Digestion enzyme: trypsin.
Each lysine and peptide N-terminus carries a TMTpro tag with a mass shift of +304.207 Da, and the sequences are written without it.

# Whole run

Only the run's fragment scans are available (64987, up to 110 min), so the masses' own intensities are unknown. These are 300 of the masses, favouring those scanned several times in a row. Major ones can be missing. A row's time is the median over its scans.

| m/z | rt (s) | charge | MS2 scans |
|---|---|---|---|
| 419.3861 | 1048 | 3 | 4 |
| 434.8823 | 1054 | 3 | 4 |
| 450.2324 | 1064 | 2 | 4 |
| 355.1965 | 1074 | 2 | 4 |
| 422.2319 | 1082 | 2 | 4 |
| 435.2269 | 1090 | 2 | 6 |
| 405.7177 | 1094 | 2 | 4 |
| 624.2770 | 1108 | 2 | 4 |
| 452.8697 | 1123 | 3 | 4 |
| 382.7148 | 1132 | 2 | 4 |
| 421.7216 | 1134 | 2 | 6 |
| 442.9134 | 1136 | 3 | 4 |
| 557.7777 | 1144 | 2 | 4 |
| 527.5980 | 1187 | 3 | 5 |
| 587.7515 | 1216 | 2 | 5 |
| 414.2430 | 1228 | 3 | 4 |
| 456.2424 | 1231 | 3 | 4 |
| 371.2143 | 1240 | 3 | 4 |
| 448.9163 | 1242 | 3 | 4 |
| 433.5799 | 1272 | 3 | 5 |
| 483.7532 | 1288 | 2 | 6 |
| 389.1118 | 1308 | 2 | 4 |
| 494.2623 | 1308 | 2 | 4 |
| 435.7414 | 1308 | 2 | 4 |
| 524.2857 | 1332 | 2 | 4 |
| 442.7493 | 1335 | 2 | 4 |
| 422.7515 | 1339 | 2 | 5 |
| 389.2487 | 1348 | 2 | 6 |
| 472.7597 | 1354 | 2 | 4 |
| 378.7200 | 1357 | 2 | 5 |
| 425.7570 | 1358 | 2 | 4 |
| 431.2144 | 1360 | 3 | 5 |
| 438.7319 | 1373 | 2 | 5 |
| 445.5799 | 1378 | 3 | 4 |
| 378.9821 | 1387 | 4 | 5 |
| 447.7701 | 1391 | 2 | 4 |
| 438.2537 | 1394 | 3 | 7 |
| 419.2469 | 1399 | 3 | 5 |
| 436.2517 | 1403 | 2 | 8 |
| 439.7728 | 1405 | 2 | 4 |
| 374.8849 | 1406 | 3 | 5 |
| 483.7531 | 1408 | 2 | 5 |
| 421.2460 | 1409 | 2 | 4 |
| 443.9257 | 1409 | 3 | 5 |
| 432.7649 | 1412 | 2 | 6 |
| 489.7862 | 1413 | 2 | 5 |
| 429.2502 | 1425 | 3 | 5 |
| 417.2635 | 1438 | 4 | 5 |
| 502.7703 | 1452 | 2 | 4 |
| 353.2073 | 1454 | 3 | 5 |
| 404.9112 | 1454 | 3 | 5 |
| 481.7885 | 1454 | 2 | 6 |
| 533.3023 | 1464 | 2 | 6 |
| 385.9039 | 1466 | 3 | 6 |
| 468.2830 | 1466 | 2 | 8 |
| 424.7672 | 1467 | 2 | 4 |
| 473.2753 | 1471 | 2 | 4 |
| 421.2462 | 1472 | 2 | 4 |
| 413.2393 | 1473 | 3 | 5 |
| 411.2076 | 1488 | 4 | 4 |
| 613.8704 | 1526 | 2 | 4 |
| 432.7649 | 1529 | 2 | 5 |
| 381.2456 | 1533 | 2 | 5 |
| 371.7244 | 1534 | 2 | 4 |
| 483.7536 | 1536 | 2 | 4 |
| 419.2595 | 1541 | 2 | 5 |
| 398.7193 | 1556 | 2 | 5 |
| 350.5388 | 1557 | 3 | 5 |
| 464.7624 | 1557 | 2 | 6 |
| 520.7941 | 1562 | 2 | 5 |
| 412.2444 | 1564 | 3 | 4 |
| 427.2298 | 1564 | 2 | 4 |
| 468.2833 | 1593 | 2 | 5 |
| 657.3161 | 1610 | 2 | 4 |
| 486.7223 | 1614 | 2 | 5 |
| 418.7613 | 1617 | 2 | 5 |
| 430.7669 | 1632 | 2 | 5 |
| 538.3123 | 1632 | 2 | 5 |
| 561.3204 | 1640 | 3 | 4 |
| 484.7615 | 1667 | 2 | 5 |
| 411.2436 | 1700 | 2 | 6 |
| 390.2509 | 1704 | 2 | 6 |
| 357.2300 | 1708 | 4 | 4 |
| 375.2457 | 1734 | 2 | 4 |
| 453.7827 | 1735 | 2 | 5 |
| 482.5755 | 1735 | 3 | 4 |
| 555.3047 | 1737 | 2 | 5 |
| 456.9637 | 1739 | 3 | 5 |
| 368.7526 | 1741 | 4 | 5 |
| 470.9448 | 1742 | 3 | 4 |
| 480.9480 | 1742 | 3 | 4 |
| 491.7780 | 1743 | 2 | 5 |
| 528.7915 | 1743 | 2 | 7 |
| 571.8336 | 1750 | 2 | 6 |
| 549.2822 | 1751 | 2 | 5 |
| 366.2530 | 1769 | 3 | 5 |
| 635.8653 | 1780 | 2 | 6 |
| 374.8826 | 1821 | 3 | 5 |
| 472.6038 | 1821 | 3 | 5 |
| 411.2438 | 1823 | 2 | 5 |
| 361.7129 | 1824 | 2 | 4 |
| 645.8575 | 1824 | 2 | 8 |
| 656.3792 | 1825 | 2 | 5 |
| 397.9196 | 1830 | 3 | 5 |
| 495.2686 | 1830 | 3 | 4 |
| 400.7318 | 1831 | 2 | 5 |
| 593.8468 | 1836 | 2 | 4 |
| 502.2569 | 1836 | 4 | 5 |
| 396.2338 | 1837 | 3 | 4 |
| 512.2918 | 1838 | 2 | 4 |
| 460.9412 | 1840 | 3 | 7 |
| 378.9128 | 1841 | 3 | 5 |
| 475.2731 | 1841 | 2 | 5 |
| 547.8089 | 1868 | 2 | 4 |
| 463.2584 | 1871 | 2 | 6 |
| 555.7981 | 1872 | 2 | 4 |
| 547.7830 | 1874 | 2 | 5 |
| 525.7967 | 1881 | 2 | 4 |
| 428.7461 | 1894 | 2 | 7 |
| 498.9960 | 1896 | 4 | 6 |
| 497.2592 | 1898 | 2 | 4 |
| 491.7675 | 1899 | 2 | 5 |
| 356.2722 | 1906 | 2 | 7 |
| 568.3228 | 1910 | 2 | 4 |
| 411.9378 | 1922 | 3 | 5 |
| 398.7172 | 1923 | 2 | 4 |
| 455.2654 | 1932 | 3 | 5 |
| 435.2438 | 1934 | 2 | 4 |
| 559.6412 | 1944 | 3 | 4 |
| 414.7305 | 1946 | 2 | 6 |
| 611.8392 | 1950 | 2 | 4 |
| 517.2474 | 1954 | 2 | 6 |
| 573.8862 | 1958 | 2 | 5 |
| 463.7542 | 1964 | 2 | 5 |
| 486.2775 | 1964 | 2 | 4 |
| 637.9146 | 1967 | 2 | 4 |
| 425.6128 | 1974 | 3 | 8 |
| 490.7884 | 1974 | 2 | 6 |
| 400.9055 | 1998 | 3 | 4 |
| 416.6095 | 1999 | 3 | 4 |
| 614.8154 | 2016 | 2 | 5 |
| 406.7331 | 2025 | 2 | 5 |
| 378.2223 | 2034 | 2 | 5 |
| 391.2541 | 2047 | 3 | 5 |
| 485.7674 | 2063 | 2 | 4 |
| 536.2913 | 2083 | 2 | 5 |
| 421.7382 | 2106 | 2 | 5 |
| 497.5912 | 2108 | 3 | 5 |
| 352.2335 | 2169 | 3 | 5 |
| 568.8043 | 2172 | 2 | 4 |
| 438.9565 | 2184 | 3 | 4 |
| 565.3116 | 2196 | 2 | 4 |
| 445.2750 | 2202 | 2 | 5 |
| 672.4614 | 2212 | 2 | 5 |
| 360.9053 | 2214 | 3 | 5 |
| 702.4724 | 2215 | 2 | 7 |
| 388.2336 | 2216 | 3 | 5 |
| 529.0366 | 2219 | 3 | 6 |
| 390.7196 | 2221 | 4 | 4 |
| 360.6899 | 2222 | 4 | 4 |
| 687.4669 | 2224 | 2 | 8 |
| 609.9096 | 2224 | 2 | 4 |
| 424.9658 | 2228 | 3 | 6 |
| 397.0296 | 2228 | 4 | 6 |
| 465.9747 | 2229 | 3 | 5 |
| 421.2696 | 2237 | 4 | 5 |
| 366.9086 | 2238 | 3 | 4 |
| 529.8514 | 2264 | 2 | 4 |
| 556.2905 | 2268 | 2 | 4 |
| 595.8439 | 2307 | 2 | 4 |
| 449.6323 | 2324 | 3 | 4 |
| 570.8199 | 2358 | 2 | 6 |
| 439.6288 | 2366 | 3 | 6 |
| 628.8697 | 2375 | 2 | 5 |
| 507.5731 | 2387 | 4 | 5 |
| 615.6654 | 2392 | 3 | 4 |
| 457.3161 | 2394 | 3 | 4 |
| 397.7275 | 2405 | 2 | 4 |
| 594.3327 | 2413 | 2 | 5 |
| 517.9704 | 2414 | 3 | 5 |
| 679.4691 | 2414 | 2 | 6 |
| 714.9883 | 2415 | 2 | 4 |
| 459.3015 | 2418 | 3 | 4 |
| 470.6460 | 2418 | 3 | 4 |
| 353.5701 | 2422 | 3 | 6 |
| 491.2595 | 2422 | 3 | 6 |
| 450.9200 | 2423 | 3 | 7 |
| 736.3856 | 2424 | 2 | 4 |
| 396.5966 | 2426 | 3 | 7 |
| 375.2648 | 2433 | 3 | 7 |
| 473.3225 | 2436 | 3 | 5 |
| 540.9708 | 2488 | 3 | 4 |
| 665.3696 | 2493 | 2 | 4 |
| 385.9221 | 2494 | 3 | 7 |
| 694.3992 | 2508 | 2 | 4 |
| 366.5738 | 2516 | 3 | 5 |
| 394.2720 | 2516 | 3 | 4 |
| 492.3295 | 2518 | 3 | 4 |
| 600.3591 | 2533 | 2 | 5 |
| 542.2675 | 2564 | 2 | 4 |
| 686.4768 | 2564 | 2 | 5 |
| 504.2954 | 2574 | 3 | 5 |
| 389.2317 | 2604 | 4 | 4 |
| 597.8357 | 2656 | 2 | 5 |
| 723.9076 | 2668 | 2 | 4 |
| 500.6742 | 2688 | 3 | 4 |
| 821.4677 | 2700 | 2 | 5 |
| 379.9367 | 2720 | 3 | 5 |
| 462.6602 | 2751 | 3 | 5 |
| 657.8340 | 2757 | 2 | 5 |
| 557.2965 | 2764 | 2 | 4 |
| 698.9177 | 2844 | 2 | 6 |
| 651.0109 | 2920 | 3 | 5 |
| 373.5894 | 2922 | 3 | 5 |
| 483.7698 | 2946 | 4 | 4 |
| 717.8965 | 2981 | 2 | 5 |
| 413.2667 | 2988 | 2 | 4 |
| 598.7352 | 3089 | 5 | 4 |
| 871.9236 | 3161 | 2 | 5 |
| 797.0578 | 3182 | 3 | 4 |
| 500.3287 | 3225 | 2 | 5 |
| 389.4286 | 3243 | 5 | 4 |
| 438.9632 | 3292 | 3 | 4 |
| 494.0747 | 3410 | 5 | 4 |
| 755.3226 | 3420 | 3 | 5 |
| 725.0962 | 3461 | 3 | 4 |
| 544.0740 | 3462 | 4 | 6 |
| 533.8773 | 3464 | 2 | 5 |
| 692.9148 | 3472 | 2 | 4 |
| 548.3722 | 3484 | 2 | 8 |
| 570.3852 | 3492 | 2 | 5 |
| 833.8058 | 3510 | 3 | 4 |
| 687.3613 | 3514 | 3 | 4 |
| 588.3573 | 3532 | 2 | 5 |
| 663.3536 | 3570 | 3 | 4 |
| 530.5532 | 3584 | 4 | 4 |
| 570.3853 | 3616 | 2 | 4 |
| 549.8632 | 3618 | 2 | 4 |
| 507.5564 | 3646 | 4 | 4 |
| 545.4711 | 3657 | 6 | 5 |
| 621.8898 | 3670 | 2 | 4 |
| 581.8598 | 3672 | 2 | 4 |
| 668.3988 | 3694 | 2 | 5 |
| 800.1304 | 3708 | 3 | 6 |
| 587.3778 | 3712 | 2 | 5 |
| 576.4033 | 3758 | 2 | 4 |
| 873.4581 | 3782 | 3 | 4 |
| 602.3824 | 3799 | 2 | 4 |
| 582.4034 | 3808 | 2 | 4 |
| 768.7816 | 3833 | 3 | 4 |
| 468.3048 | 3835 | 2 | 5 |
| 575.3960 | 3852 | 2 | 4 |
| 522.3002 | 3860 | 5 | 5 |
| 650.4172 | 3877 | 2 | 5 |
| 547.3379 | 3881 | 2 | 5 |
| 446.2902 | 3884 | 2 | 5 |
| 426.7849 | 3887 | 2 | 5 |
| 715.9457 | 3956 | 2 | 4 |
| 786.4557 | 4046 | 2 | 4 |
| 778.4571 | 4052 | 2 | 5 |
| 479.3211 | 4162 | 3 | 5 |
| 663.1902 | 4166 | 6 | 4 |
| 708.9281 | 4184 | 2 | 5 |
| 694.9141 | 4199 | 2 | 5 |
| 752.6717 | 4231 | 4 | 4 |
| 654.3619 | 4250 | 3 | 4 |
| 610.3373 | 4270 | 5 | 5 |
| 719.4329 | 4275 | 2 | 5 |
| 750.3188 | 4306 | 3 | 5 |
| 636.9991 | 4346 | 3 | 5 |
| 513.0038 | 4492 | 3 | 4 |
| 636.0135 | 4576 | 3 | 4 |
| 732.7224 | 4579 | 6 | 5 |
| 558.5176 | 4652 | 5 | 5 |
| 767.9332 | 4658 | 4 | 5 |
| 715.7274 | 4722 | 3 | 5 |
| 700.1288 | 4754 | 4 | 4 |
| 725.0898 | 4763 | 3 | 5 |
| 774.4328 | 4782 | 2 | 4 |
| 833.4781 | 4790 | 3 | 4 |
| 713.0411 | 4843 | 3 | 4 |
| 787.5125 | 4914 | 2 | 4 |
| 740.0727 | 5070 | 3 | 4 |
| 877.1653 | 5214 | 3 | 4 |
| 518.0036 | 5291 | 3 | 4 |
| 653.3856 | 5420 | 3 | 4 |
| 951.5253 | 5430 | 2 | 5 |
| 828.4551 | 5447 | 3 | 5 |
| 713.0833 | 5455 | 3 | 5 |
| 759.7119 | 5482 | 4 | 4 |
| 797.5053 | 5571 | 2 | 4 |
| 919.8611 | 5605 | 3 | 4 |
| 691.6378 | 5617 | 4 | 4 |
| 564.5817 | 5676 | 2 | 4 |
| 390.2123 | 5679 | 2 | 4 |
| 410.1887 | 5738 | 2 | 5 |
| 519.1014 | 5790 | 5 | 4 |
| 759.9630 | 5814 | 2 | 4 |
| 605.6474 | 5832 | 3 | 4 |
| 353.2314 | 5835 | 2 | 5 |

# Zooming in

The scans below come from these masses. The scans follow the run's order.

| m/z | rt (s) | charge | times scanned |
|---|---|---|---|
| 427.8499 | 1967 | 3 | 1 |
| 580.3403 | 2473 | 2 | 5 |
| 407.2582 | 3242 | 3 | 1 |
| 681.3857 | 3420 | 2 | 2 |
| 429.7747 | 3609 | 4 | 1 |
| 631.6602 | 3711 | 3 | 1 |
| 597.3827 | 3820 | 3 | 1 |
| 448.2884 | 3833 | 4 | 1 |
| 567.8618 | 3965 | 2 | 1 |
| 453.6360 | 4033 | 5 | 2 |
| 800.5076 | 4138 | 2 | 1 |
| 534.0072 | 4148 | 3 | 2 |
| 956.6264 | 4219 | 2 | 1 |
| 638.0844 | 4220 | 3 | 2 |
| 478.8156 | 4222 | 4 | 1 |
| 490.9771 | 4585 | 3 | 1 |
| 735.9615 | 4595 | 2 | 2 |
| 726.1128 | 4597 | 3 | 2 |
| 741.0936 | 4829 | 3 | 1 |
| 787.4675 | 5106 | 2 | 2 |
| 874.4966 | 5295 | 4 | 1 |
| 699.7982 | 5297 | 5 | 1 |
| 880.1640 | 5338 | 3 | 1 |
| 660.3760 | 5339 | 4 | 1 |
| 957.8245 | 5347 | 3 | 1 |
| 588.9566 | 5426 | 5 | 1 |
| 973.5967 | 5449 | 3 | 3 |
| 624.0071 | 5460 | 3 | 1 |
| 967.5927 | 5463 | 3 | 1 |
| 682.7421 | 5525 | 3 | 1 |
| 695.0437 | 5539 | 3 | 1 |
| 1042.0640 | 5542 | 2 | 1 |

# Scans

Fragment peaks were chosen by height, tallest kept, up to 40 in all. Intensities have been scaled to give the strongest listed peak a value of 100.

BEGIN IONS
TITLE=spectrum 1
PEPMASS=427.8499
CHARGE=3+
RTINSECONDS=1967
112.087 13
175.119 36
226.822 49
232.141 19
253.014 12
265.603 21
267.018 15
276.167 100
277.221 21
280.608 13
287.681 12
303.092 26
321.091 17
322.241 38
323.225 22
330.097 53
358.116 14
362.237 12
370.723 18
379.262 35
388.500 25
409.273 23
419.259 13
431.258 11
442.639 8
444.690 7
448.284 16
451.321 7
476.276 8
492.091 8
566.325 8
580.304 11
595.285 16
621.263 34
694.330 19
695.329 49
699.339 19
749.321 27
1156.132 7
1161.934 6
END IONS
Peaks accounted for: -
Call: none found

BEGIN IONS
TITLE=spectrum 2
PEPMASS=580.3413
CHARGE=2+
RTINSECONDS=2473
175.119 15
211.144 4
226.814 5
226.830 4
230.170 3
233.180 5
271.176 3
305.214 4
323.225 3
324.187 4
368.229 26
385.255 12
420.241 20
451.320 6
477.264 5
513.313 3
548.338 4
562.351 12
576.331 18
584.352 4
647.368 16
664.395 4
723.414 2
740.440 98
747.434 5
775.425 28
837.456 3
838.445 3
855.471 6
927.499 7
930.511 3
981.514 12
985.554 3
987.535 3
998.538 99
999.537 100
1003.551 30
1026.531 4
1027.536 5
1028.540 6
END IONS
Peaks accounted for: 175.119 = y1; 385.255 = y3; 513.313 = y4; 584.352 = y5; 740.440 = y7; 420.241 = b1; 477.264 = b2; 576.331 = b3; 647.368 = b4; 775.425 = b5; 985.554 = b7; 271.176 = y2-NH3; 368.229 = y3-NH3; 723.414 = y7-NH3; 548.338 = a3; 747.434 = a5; 211.144 = int(PL); 305.214 = tag ion
Call: N[Deamidated]GVAQPLR
Confidence: near certain

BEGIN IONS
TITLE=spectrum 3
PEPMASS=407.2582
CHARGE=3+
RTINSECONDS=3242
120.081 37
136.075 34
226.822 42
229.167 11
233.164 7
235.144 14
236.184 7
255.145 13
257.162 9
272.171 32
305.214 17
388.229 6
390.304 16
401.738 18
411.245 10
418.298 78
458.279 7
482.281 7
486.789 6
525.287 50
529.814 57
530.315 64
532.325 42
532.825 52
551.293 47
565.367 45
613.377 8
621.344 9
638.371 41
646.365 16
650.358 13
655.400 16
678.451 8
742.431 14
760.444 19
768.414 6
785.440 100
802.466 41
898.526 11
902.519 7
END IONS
Peaks accounted for: 272.171 = y2; 655.400 = y5; 802.466 = y6; 401.738 = y6 2+; 418.298 = b1; 565.367 = b2; 678.451 = b3; 255.145 = y2-NH3; 411.245 = y3-NH3; 525.287 = y4-NH3; 638.371 = y5-NH3; 785.440 = y6-NH3; 390.304 = a1; 120.081 = imm F; 305.214 = tag ion
Call: IFLNRPR
Confidence: very likely

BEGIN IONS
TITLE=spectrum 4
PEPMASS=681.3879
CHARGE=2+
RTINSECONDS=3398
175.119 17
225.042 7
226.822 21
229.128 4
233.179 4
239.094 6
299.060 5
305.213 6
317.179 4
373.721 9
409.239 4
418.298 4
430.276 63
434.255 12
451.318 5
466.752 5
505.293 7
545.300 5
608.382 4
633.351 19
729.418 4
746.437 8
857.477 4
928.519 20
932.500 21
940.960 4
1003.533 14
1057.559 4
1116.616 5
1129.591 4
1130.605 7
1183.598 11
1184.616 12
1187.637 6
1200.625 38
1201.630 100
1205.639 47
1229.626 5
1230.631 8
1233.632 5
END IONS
Peaks accounted for: 175.119 = y1; 430.276 = y4; 545.300 = y5; 729.418 = y7; 857.477 = y8; 928.519 = y9; 434.255 = b1; 505.293 = b2; 633.351 = b3; 746.437 = b4; 932.500 = b6; 1003.533 = b7; 1116.616 = b8; 229.128 = y2-NH3; 305.213 = tag ion
Call: EAQLADAIAR
Confidence: near certain

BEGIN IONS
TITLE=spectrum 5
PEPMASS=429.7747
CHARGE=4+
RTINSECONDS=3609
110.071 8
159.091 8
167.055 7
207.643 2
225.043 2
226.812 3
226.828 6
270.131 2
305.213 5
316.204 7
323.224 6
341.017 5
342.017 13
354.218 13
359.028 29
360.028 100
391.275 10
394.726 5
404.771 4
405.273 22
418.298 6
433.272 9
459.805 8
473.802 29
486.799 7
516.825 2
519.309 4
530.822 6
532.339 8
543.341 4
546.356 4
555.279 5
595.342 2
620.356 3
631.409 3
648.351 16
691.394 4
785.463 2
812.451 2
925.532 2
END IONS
Peaks accounted for: 486.799 = y5 2+; 543.341 = y6 2+; 418.298 = b1; 532.339 = b2; 631.409 = b3; 110.071 = imm H; 305.213 = tag ion
Call: LNVIDLHKR
Confidence: very likely

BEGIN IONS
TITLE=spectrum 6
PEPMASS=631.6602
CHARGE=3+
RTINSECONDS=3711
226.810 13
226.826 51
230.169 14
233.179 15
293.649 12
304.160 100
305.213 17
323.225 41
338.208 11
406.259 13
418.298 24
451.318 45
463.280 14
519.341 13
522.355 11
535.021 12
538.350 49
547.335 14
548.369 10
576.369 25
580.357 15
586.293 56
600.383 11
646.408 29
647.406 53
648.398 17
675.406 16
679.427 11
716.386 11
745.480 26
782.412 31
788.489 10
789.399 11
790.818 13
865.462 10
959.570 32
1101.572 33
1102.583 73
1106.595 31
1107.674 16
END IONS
Peaks accounted for: 586.293 = y5; 293.649 = y5 2+; 782.412 = y7; 406.259 = b1; 463.280 = b2; 576.369 = b3; 647.406 = b4; 548.369 = a3; 305.213 = tag ion
Call: TGIAFDDSPVPAQ[Deamidated]NR
Confidence: toss-up
Competing matches: TGIAFDDSPVPAQN[Deamidated]R, long shot
These differ only in where the modification sits.

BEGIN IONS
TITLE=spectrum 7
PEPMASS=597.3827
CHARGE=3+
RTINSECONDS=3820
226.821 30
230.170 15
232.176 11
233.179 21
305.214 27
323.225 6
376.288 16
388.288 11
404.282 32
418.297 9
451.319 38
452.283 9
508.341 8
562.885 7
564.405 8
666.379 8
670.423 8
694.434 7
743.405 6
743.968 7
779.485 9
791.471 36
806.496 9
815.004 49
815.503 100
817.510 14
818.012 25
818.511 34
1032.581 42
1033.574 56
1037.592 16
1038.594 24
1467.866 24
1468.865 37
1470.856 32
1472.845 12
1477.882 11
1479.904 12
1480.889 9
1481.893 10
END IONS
Peaks accounted for: 451.319 = y1; 564.405 = y2; 404.282 = b1; 670.423 = b6 2+; 376.288 = a1; 305.214 = tag ion
Call: VKEFNLK
Confidence: toss-up
Competing matches: LKDFNIK, long shot
The evidence is split between these peptides.

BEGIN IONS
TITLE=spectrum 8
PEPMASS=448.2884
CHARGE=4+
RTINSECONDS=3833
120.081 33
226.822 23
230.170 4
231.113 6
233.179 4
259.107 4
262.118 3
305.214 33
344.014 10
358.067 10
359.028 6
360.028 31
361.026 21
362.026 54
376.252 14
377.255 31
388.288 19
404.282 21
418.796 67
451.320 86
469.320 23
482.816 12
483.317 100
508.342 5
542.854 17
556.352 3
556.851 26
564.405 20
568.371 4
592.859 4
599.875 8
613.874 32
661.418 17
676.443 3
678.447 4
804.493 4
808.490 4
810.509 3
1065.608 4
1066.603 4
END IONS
Peaks accounted for: 451.320 = y1; 564.405 = y2; 678.447 = y3; 404.282 = b1; 418.796 = b2 2+; 483.317 = b3 2+; 556.851 = b4 2+; 613.874 = b5 2+; 661.418 = y3-NH3; 808.490 = y4-NH3; 262.118 = int(FN); 120.081 = imm F; 305.214 = tag ion
Call: VKEFNLK
Confidence: near certain

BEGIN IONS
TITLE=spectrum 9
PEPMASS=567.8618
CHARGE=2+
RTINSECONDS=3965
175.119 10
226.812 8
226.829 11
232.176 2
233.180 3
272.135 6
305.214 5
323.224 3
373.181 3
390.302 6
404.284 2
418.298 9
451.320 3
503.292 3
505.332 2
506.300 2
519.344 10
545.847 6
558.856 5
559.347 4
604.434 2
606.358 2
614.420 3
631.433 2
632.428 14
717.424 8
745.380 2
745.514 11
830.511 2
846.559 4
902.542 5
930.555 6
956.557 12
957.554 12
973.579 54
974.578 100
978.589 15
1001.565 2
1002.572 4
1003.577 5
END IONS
Peaks accounted for: 175.119 = y1; 503.292 = y4; 717.424 = y6; 418.298 = b1; 519.344 = b2; 632.428 = b3; 745.514 = b4; 846.559 = b5; 272.135 = y2-NH3; 373.181 = y3-NH3; 614.420 = b3-H2O; 390.302 = a1; 604.434 = a3; 558.856 = p-H2O 2+; 559.347 = p-NH3 2+; 305.214 = tag ion
Call: ITLLTNR
Confidence: near certain

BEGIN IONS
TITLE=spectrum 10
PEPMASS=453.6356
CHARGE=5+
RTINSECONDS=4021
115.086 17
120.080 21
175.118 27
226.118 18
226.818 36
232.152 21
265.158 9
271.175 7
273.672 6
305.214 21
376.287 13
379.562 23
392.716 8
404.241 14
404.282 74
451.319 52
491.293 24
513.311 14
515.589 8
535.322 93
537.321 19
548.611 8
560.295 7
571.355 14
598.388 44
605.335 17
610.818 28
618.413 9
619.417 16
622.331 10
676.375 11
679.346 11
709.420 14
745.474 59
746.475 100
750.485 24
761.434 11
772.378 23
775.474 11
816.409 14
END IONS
Peaks accounted for: 175.118 = y1; 816.409 = y6; 560.295 = y8 2+; 610.818 = y9 2+; 679.346 = y10 2+; 772.378 = y12 2+; 491.293 = b1; 622.331 = b2; 120.080 = imm F; 305.214 = tag ion
Call: WMVGEHTFRPPYFHR
Confidence: near certain

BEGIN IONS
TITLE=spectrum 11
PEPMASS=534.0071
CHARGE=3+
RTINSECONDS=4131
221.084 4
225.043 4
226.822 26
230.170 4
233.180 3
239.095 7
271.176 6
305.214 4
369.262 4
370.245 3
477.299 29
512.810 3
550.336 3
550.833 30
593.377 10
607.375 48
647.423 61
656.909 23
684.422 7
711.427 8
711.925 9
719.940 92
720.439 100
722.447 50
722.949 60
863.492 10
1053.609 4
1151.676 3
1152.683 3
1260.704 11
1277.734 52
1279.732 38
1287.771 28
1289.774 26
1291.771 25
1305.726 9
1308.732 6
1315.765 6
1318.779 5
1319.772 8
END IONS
Peaks accounted for: 647.423 = y5; 863.492 = y7; 369.262 = b1 2+; 477.299 = b3 2+; 550.833 = b4 2+; 607.375 = b5 2+; 656.909 = b6 2+; 271.176 = y2-NH3; 370.245 = y3-NH3; 305.214 = tag ion
Call: KTDFLVLR
Confidence: near certain

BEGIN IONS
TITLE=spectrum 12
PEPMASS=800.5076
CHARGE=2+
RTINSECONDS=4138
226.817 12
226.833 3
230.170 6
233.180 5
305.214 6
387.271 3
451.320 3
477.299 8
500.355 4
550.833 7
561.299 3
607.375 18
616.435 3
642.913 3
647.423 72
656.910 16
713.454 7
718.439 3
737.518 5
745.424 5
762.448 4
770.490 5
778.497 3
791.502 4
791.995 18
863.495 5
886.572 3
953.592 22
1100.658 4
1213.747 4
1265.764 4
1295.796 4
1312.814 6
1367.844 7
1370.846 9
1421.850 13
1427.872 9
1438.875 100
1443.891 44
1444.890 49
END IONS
Same neutral mass as scan 11, at another charge and at about the same time. Shared peaks include that scan's b4 2+, b5 2+, b6 2+, y5 and y7.
Peaks accounted for: 387.271 = y3; 500.355 = y4; 647.423 = y5; 762.448 = y6; 863.495 = y7; 737.518 = b1; 953.592 = b3; 1100.658 = b4; 550.833 = b4 2+; 1213.747 = b5; 607.375 = b5 2+; 1312.814 = b6; 656.910 = b6 2+; 713.454 = b7 2+; 745.424 = y6-NH3; 1295.796 = b6-NH3; 791.502 = p-H2O 2+; 791.995 = p-NH3 2+; 305.214 = tag ion
Call: KTDFLVLR
Confidence: near certain

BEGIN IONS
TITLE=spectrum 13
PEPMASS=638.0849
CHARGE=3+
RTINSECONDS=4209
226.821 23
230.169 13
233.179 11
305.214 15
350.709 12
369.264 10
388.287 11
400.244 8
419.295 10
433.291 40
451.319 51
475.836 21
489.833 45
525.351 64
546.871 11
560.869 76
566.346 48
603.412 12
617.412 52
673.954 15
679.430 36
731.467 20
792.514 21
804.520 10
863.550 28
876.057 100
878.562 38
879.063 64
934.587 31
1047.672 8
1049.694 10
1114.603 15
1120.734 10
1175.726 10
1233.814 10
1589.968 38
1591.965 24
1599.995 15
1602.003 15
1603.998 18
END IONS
Peaks accounted for: 451.319 = y1; 566.346 = y2; 679.430 = y3; 792.514 = y4; 863.550 = y5; 934.587 = y6; 1047.672 = y7; 1175.726 = y8; 369.264 = b1 2+; 433.291 = b2 2+; 489.833 = b3 2+; 1049.694 = b4; 525.351 = b4 2+; 1120.734 = b5; 560.869 = b5 2+; 1233.814 = b6; 617.412 = b6 2+; 673.954 = b7 2+; 731.467 = b8 2+; 305.214 = tag ion
Call: KQIAALIDK
Confidence: near certain

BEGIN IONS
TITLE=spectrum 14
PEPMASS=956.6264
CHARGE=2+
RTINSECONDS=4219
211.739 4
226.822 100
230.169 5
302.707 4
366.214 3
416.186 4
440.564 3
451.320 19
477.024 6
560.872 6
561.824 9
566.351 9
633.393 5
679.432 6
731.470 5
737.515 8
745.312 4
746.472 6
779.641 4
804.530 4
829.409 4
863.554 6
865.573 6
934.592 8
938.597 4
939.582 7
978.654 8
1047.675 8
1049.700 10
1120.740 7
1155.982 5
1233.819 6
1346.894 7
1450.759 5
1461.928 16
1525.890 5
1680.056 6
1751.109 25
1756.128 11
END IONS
Same neutral mass as scan 13, in a different charge state and at about the same time. Recurring here: that scan's b6, b8 2+, y1, y2, y3, y5, y6 and y7.
Peaks accounted for: 451.320 = y1; 566.351 = y2; 679.432 = y3; 863.554 = y5; 934.592 = y6; 1047.675 = y7; 737.515 = b1; 865.573 = b2; 978.654 = b3; 1049.700 = b4; 1120.740 = b5; 560.872 = b5 2+; 1233.819 = b6; 1346.894 = b7; 1461.928 = b8; 731.470 = b8 2+
Call: KQIAALIDK
Confidence: near certain

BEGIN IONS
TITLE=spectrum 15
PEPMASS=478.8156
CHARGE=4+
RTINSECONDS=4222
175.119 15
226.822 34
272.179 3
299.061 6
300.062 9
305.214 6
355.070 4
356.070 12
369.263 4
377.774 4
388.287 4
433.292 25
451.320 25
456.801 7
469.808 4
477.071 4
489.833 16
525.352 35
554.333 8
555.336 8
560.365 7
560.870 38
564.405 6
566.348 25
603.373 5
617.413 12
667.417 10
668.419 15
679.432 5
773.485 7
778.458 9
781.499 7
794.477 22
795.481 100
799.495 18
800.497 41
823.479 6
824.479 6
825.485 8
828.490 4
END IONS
The same neutral mass as scan 13, in a different charge state and at about the same time. Recurring here: that scan's b2 2+, b3 2+, b4 2+, b5 2+, b6 2+, y1, y2 and y3.
Peaks accounted for: 451.320 = y1; 566.348 = y2; 679.432 = y3; 369.263 = b1 2+; 433.292 = b2 2+; 489.833 = b3 2+; 525.352 = b4 2+; 560.870 = b5 2+; 617.413 = b6 2+; 305.214 = tag ion
Call: KQIAALIDK
Confidence: near certain

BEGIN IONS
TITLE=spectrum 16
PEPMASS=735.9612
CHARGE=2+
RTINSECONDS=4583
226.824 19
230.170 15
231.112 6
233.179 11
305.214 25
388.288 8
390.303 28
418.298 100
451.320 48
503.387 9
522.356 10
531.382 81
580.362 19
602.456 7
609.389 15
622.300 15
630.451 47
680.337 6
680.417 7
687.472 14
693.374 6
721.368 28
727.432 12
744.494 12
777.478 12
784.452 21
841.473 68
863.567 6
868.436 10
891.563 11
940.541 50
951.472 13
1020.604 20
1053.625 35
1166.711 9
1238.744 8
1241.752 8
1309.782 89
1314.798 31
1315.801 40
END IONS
Peaks accounted for: 451.320 = y1; 580.362 = y2; 727.432 = y3; 784.452 = y4; 841.473 = y5; 940.541 = y6; 1053.625 = y7; 418.298 = b1; 531.382 = b2; 630.451 = b3; 687.472 = b4; 744.494 = b5; 891.563 = b6; 1020.604 = b7; 390.303 = a1; 503.387 = a2; 602.456 = a3; 863.567 = a6; 305.214 = tag ion
Call: LIVGGFEK
Confidence: near certain

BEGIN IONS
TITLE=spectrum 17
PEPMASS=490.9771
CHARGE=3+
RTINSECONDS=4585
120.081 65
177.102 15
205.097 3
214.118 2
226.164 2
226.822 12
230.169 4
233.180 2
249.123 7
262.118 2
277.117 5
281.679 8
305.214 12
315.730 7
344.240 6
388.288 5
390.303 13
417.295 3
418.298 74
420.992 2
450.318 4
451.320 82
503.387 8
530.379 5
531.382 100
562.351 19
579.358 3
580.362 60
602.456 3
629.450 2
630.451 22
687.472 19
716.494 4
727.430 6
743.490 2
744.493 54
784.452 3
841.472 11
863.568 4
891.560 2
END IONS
Same neutral mass as scan 16, at another charge and at about the same time. Shared peaks include that scan's b4, b5, b6, y1, y2, y3, y4 and y5.
Peaks accounted for: 451.320 = y1; 226.164 = y1 2+; 580.362 = y2; 727.430 = y3; 784.452 = y4; 841.472 = y5; 418.298 = b1; 531.382 = b2; 630.451 = b3; 687.472 = b4; 744.493 = b5; 891.560 = b6; 562.351 = y2-H2O; 281.679 = y2-H2O 2+; 390.303 = a1; 503.387 = a2; 602.456 = a3; 716.494 = a5; 863.568 = a6; 177.102 = int(GF-CO); 205.097 = int(GF); 214.118 = int(VGG); 249.123 = int(FE-CO); 262.118 = int(GGF); 277.117 = int(FE); 120.081 = imm F; 305.214 = tag ion
Call: LIVGGFEK
Confidence: near certain

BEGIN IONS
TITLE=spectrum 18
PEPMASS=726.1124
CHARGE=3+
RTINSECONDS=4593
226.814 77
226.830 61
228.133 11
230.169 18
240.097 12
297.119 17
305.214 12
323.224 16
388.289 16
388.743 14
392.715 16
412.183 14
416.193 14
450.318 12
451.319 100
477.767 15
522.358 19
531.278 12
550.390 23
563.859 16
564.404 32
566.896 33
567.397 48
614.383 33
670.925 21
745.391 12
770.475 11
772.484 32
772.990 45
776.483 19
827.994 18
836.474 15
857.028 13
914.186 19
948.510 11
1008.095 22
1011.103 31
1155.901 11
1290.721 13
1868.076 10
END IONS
Peaks accounted for: 451.319 = y1; 522.358 = y2; 836.474 = y5; 563.859 = b4 2+; 614.383 = b5 2+; 670.925 = b6 2+; 770.475 = b8 2+; 827.994 = b9 2+; 305.214 = tag ion
Call: KLFETIAQDAK
Confidence: near certain

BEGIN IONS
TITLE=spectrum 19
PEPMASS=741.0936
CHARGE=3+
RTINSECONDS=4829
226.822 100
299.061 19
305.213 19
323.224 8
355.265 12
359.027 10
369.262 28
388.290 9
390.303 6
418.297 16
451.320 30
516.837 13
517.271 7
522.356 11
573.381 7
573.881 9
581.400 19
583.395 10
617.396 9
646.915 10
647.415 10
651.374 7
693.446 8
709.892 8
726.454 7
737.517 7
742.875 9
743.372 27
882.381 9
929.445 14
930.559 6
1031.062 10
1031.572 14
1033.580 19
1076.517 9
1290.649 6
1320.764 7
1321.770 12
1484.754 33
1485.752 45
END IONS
Peaks accounted for: 517.271 = y4; 743.372 = y6; 929.445 = y7; 1076.517 = y8; 1290.649 = y10; 1484.754 = y12; 742.875 = y12 2+; 737.517 = b1; 369.262 = b1 2+; 516.837 = b4 2+; 573.381 = b5 2+; 646.915 = b6 2+; 305.213 = tag ion; 573.881 = b5 2+ iso1; 647.415 = b6 2+ iso1; 1485.752 = y12 iso1
Call: KPPTLFWPEINDR
Confidence: near certain

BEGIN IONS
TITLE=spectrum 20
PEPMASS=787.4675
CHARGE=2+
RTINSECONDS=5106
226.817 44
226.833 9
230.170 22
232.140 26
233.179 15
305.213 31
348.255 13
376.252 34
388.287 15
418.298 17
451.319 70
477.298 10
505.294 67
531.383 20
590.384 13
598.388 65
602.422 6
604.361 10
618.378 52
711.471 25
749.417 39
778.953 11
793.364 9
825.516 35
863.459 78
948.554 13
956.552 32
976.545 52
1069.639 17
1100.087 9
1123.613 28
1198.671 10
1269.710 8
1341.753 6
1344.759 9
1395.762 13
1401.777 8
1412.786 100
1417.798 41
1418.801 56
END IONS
Peaks accounted for: 451.319 = y1; 598.388 = y2; 711.471 = y3; 825.516 = y4; 956.552 = y5; 1069.639 = y6; 1198.671 = y7; 376.252 = b1; 505.294 = b2; 618.378 = b3; 749.417 = b4; 863.459 = b5; 976.545 = b6; 1123.613 = b7; 348.255 = a1; 477.298 = a2; 590.384 = a3; 948.554 = a6; 778.953 = p-NH3 2+; 305.213 = tag ion
Call: AEIMNIFK
Confidence: near certain

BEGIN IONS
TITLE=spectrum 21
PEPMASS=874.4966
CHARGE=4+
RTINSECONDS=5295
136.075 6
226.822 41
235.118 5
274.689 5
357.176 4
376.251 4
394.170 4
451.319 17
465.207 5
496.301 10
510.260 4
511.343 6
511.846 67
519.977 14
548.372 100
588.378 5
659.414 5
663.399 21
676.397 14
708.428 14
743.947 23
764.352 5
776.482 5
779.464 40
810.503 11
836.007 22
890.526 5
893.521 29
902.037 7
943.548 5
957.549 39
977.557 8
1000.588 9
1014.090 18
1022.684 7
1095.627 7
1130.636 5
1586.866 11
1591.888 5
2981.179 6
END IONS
Peaks accounted for: 451.319 = y1; 548.372 = y2; 274.689 = y2 2+; 663.399 = y3; 776.482 = y4; 890.526 = y5; 977.557 = y6; 376.251 = b1; 1022.684 = b4; 511.846 = b4 2+; 708.428 = b8 2+; 743.947 = b9 2+; 779.464 = b10 2+; 836.007 = b11 2+; 893.521 = b12 2+; 957.549 = b13 2+; 1014.090 = b14 2+; 1095.627 = b15 2+; 1130.636 = b16-NH3 2+; 357.176 = int(LDQ); 394.170 = int(PE[Dehydrated]GQ); 465.207 = int(PE[Dehydrated]GQA); 136.075 = imm Y
Call: ATLKPE[Dehydrated]GQAALDQLYSQLSNLDPK
Confidence: very likely

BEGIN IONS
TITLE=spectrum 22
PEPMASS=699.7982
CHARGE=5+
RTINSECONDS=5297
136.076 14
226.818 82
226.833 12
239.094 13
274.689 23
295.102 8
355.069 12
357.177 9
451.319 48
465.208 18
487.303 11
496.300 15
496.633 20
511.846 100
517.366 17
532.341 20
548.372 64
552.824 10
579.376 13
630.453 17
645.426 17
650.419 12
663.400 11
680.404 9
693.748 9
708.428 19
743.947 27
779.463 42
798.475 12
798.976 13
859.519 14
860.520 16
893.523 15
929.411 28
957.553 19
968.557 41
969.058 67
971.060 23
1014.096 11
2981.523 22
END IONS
Peaks accounted for: 451.319 = y1; 548.372 = y2; 274.689 = y2 2+; 663.400 = y3; 511.846 = b4 2+; 708.428 = b8 2+; 743.947 = b9 2+; 779.463 = b10 2+; 893.523 = b12 2+; 957.553 = b13 2+; 1014.096 = b14 2+; 357.177 = int(LDQ); 465.208 = int(PE[Dehydrated]GQA); 136.076 = imm Y
Call: ATLKPE[Dehydrated]GQAALDQLYSQLSNLDPK
Confidence: long shot

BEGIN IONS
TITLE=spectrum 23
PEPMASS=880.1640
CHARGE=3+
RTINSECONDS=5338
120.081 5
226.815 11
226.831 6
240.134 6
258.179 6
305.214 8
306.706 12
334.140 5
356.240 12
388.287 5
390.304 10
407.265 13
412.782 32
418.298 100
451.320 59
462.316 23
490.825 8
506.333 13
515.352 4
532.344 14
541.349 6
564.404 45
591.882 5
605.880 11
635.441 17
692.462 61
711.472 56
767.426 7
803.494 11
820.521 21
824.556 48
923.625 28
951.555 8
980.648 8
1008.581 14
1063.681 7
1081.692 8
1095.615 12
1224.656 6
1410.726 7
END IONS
Peaks accounted for: 451.320 = y1; 564.404 = y2; 635.441 = y3; 692.462 = y4; 820.521 = y5; 951.555 = y6; 1008.581 = y7; 1095.615 = y8; 1224.656 = y9; 1410.726 = y11; 418.298 = b1; 515.352 = b2; 711.472 = b4; 824.556 = b5; 923.625 = b6; 980.648 = b7; 1081.692 = b8; 803.494 = y5-NH3; 1063.681 = b8-H2O; 390.304 = a1; 334.140 = int(FGE); 407.265 = int(PPVL); 506.333 = int(PPVLV); 120.081 = imm F; 305.214 = tag ion
Call: LPPVLVGTFGEESGMQGALK
Confidence: near certain

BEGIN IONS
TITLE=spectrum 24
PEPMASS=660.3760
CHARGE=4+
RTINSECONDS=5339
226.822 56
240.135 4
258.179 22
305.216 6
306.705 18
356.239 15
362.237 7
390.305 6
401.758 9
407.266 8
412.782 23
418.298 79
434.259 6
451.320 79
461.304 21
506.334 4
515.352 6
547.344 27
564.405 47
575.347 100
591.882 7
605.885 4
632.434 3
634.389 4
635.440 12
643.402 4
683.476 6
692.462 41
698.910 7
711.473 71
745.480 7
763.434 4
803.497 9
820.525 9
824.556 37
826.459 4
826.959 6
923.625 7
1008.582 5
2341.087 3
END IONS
The same neutral mass as scan 23, in a different charge state and at about the same time. The peaks in common include that scan's b5, b6, y1, y2, y3, y4, y5 and y7.
Peaks accounted for: 451.320 = y1; 564.405 = y2; 635.440 = y3; 692.462 = y4; 820.525 = y5; 1008.582 = y7; 418.298 = b1; 515.352 = b2; 711.473 = b4; 824.556 = b5; 923.625 = b6; 803.497 = y5-NH3; 390.305 = a1; 683.476 = a4; 407.266 = int(PPVL); 506.334 = int(PPVLV); 305.216 = tag ion
Call: LPPVLVGTFGEESGMQGALK
Confidence: near certain

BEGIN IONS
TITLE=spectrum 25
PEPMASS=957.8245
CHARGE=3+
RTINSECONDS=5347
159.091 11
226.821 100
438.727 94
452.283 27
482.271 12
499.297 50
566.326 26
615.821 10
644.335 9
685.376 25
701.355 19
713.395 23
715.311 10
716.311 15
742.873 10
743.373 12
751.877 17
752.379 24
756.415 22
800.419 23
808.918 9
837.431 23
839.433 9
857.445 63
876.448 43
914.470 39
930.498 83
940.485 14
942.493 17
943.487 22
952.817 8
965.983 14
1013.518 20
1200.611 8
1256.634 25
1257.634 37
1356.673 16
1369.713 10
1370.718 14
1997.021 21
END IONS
Peaks accounted for: 499.297 = y4; 685.376 = y5; 756.415 = y6; 942.493 = y7; 1256.634 = y10; 1369.713 = y11; 876.448 = b5; 438.727 = b5 2+; 615.821 = b9 2+; 644.335 = b10 2+; 701.355 = b11 2+; 751.877 = b12 2+; 482.271 = y4-NH3; 742.873 = b12-H2O 2+; 159.091 = imm W; 743.373 = b12-H2O 2+ iso1; 752.379 = b12 2+ iso1; 1257.634 = y10 iso1; 1370.718 = y11 iso1
Call: RDNADPSGLGNTLGWAWAWPLNR
Confidence: near certain

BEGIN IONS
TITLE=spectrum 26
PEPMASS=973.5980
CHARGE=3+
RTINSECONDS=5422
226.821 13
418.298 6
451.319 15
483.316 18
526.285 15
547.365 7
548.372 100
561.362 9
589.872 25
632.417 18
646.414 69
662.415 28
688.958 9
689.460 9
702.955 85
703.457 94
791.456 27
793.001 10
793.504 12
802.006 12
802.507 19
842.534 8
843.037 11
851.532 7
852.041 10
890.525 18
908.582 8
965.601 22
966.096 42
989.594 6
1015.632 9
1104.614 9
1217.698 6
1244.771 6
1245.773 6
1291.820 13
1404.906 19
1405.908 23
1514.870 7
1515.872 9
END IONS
Peaks accounted for: 451.319 = y1; 548.372 = y2; 662.415 = y3; 791.456 = y4; 890.525 = y5; 989.594 = y6; 1104.614 = y7; 1217.698 = y8; 1514.870 = y11; 418.298 = b1; 483.316 = b3 2+; 561.362 = b5 2+; 589.872 = b6 2+; 1291.820 = b7; 646.414 = b7 2+; 1404.906 = b8; 702.955 = b8 2+; 802.006 = b10 2+; 851.532 = b11 2+; 965.601 = b13 2+; 793.001 = b10-H2O 2+; 842.534 = b11-H2O 2+; 526.285 = int(PTVLD); 703.457 = b8 2+ iso1; 793.504 = b10-H2O 2+ iso1; 802.507 = b10 2+ iso1; 843.037 = b11-H2O 2+ iso1; 852.041 = b11 2+ iso1; 966.096 = b13 2+ iso1; 1405.908 = b8 iso1; 1515.872 = y11 iso1
Call: LKDGVGLLPTVLDVVENPK
Confidence: near certain

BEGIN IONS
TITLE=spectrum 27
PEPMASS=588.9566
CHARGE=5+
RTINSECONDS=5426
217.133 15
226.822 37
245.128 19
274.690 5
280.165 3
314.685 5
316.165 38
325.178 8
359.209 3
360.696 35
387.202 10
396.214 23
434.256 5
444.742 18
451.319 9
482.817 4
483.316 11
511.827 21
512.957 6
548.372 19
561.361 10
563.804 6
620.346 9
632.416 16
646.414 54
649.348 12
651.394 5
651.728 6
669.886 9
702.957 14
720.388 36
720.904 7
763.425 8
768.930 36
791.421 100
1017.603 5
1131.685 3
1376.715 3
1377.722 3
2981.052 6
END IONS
Relative to scan 26, the neutral mass is about 21.97 Da heavier. The peaks in common include that scan's b3 2+, b5 2+, b7 2+, b8 2+, y1 and y2.
Peaks accounted for: 451.319 = y1; 548.372 = y2; 274.690 = y2 2+; 563.804 = y7 2+; 620.346 = y8 2+; 669.886 = y9 2+; 768.930 = y11 2+; 483.316 = b3 2+; 511.827 = b4 2+; 561.361 = b5 2+; 646.414 = b7 2+; 702.957 = b8 2+; 1017.603 = b14-NH3 2+
Call: LKDGVGLLPTVLDVVENPK, carrying a sodium ion in place of a proton (+21.982 Da) at an undetermined site
Confidence: very likely

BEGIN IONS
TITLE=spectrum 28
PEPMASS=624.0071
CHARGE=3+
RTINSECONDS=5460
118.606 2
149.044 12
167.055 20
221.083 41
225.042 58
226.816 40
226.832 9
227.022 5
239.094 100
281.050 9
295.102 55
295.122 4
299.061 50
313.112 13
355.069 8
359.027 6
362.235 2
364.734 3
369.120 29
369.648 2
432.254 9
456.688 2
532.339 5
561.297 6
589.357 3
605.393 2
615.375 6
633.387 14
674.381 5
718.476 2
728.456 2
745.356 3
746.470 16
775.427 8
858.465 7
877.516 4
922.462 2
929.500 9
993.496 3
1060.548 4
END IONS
Peaks accounted for: 432.254 = y4; 561.297 = y5; 674.381 = y6; 775.427 = y7; 922.462 = y8; 993.496 = y9; 362.235 = b1; 532.339 = b3; 633.387 = b4; 746.470 = b5; 877.516 = b6; 858.465 = y8-CH4SO; 929.500 = y9-CH4SO; 615.375 = b4-H2O; 728.456 = b5-H2O; 605.393 = a4; 718.476 = a5
Call: GLGTLMAM[Oxidation]TLESVAR
Confidence: very likely

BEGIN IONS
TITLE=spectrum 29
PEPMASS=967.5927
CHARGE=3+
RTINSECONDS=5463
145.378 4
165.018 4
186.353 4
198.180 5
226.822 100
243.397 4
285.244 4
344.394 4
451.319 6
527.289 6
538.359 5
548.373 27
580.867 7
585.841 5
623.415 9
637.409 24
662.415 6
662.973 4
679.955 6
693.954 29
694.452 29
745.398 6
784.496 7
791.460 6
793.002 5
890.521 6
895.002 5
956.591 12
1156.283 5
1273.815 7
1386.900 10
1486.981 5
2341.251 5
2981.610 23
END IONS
Against scan 26, this peptide measures about 18.02 Da lighter. Shared peaks include that scan's y1, y2, y3, y4 and y5. Shifted by that mass, divided by the ion's charge: scan 26's b6 2+ to 580.867, b7 to 1273.815, b7 2+ to 637.409, b8 to 1386.900, b8 2+ to 693.954.
Peaks accounted for: 451.319 = y1; 548.373 = y2; 662.415 = y3; 791.460 = y4; 890.521 = y5; 580.867 = b6 2+; 1273.815 = b7; 637.409 = b7 2+; 1386.900 = b8; 693.954 = b8 2+; 793.002 = b10 2+; 956.591 = b13 2+; 784.496 = b10-NH3 2+; 694.452 = b8 2+ iso1
Call: LKD[Dehydrated]GVGLLPTVLDVVENPK
Confidence: very likely

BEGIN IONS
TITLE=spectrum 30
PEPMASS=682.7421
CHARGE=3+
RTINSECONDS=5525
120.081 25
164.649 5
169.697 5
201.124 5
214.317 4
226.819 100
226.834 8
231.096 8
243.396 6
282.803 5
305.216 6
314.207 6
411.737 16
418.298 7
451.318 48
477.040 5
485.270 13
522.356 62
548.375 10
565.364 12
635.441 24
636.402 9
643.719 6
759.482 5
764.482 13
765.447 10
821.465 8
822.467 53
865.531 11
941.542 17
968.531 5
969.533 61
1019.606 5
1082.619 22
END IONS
Peaks accounted for: 451.318 = y1; 522.356 = y2; 635.441 = y3; 764.482 = y4; 865.531 = y5; 418.298 = b1; 565.364 = b2; 636.402 = b3; 765.447 = b4; 822.467 = b5; 969.533 = b6; 1082.619 = b7; 941.542 = a6; 201.124 = int(VT); 231.096 = int(TE); 314.207 = int(LVT); 120.081 = imm F; 305.216 = tag ion
Call: LFAEGFLVTEIAK
Confidence: near certain

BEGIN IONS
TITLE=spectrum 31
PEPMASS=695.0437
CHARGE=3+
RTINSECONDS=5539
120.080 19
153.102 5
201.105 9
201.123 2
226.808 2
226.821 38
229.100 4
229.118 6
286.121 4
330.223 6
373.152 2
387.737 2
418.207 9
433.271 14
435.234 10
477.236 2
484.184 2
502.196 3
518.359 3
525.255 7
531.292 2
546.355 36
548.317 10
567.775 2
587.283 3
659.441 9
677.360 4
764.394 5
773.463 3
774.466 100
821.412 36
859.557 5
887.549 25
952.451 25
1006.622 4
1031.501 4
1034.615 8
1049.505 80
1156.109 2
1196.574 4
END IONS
Peaks accounted for: 435.234 = y3; 548.317 = y4; 677.360 = y5; 764.394 = y6; 821.412 = y7; 952.451 = y8; 1049.505 = y9; 525.255 = y9 2+; 1196.574 = y10; 433.271 = b2; 546.355 = b3; 659.441 = b4; 774.466 = b5; 887.549 = b6; 1034.615 = b7; 418.207 = y3-NH3; 531.292 = y4-NH3; 1031.501 = y9-H2O; 518.359 = a3; 859.557 = a6; 1006.622 = a7; 201.105 = int(PM-CO); 201.123 = int(LD-CO); 229.100 = int(PM); 229.118 = int(LD); 286.121 = int(PMG); 373.152 = int(PMGS); 502.196 = int(PMGSE); 120.080 = imm F
Call: GALLDLFPMGSELPYR
Confidence: near certain

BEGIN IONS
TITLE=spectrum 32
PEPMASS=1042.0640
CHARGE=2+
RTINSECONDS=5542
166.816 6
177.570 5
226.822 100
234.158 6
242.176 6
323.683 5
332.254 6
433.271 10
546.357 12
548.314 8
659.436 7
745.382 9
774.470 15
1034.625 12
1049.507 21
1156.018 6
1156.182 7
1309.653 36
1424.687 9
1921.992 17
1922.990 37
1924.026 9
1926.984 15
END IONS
Same neutral mass as scan 31, in a different charge state and at about the same time. Shared peaks include scan 31's b2, b3, b4, b5, b7, y4 and y9.
Peaks accounted for: 548.314 = y4; 1049.507 = y9; 1309.653 = y11; 1424.687 = y12; 433.271 = b2; 546.357 = b3; 659.436 = b4; 774.470 = b5; 1034.625 = b7
Call: GALLDLFPMGSELPYR
Confidence: very likely

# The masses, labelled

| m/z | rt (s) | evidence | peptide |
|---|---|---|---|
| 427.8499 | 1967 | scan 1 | unassigned |
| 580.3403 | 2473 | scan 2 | N[Deamidated]GVAQPLR |
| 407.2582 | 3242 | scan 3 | IFLNRPR |
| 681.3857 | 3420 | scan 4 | EAQLADAIAR |
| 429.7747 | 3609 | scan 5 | LNVIDLHKR |
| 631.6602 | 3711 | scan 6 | TGIAFDDSPVPAQ[Deamidated]NR (only a guess) |
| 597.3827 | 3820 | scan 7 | VKEFNLK (only a guess) |
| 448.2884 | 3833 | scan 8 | VKEFNLK |
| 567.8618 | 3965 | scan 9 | ITLLTNR |
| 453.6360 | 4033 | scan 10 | WMVGEHTFRPPYFHR |
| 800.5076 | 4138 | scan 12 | KTDFLVLR |
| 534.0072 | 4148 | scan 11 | KTDFLVLR |
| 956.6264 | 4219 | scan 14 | KQIAALIDK |
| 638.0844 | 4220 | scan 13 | KQIAALIDK |
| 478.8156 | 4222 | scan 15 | KQIAALIDK |
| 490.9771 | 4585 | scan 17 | LIVGGFEK |
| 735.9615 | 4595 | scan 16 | LIVGGFEK |
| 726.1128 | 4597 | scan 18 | KLFETIAQDAK |
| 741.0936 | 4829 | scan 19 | KPPTLFWPEINDR |
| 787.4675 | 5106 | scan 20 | AEIMNIFK |
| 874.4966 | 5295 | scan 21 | ATLKPE[Dehydrated]GQAALDQLYSQLSNLDPK |
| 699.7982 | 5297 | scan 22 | ATLKPE[Dehydrated]GQAALDQLYSQLSNLDPK (only a guess) |
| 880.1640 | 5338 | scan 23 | LPPVLVGTFGEESGMQGALK |
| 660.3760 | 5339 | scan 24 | LPPVLVGTFGEESGMQGALK |
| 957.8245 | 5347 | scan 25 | RDNADPSGLGNTLGWAWAWPLNR |
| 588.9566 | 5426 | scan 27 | LKDGVGLLPTVLDVVENPK, carrying a sodium ion in place of a proton (+21.982 Da) at an undetermined site |
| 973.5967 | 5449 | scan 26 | LKDGVGLLPTVLDVVENPK |
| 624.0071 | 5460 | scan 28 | GLGTLMAM[Oxidation]TLESVAR |
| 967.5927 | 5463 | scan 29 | LKD[Dehydrated]GVGLLPTVLDVVENPK |
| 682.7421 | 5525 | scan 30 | LFAEGFLVTEIAK |
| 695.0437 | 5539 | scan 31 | GALLDLFPMGSELPYR |
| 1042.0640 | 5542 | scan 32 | GALLDLFPMGSELPYR |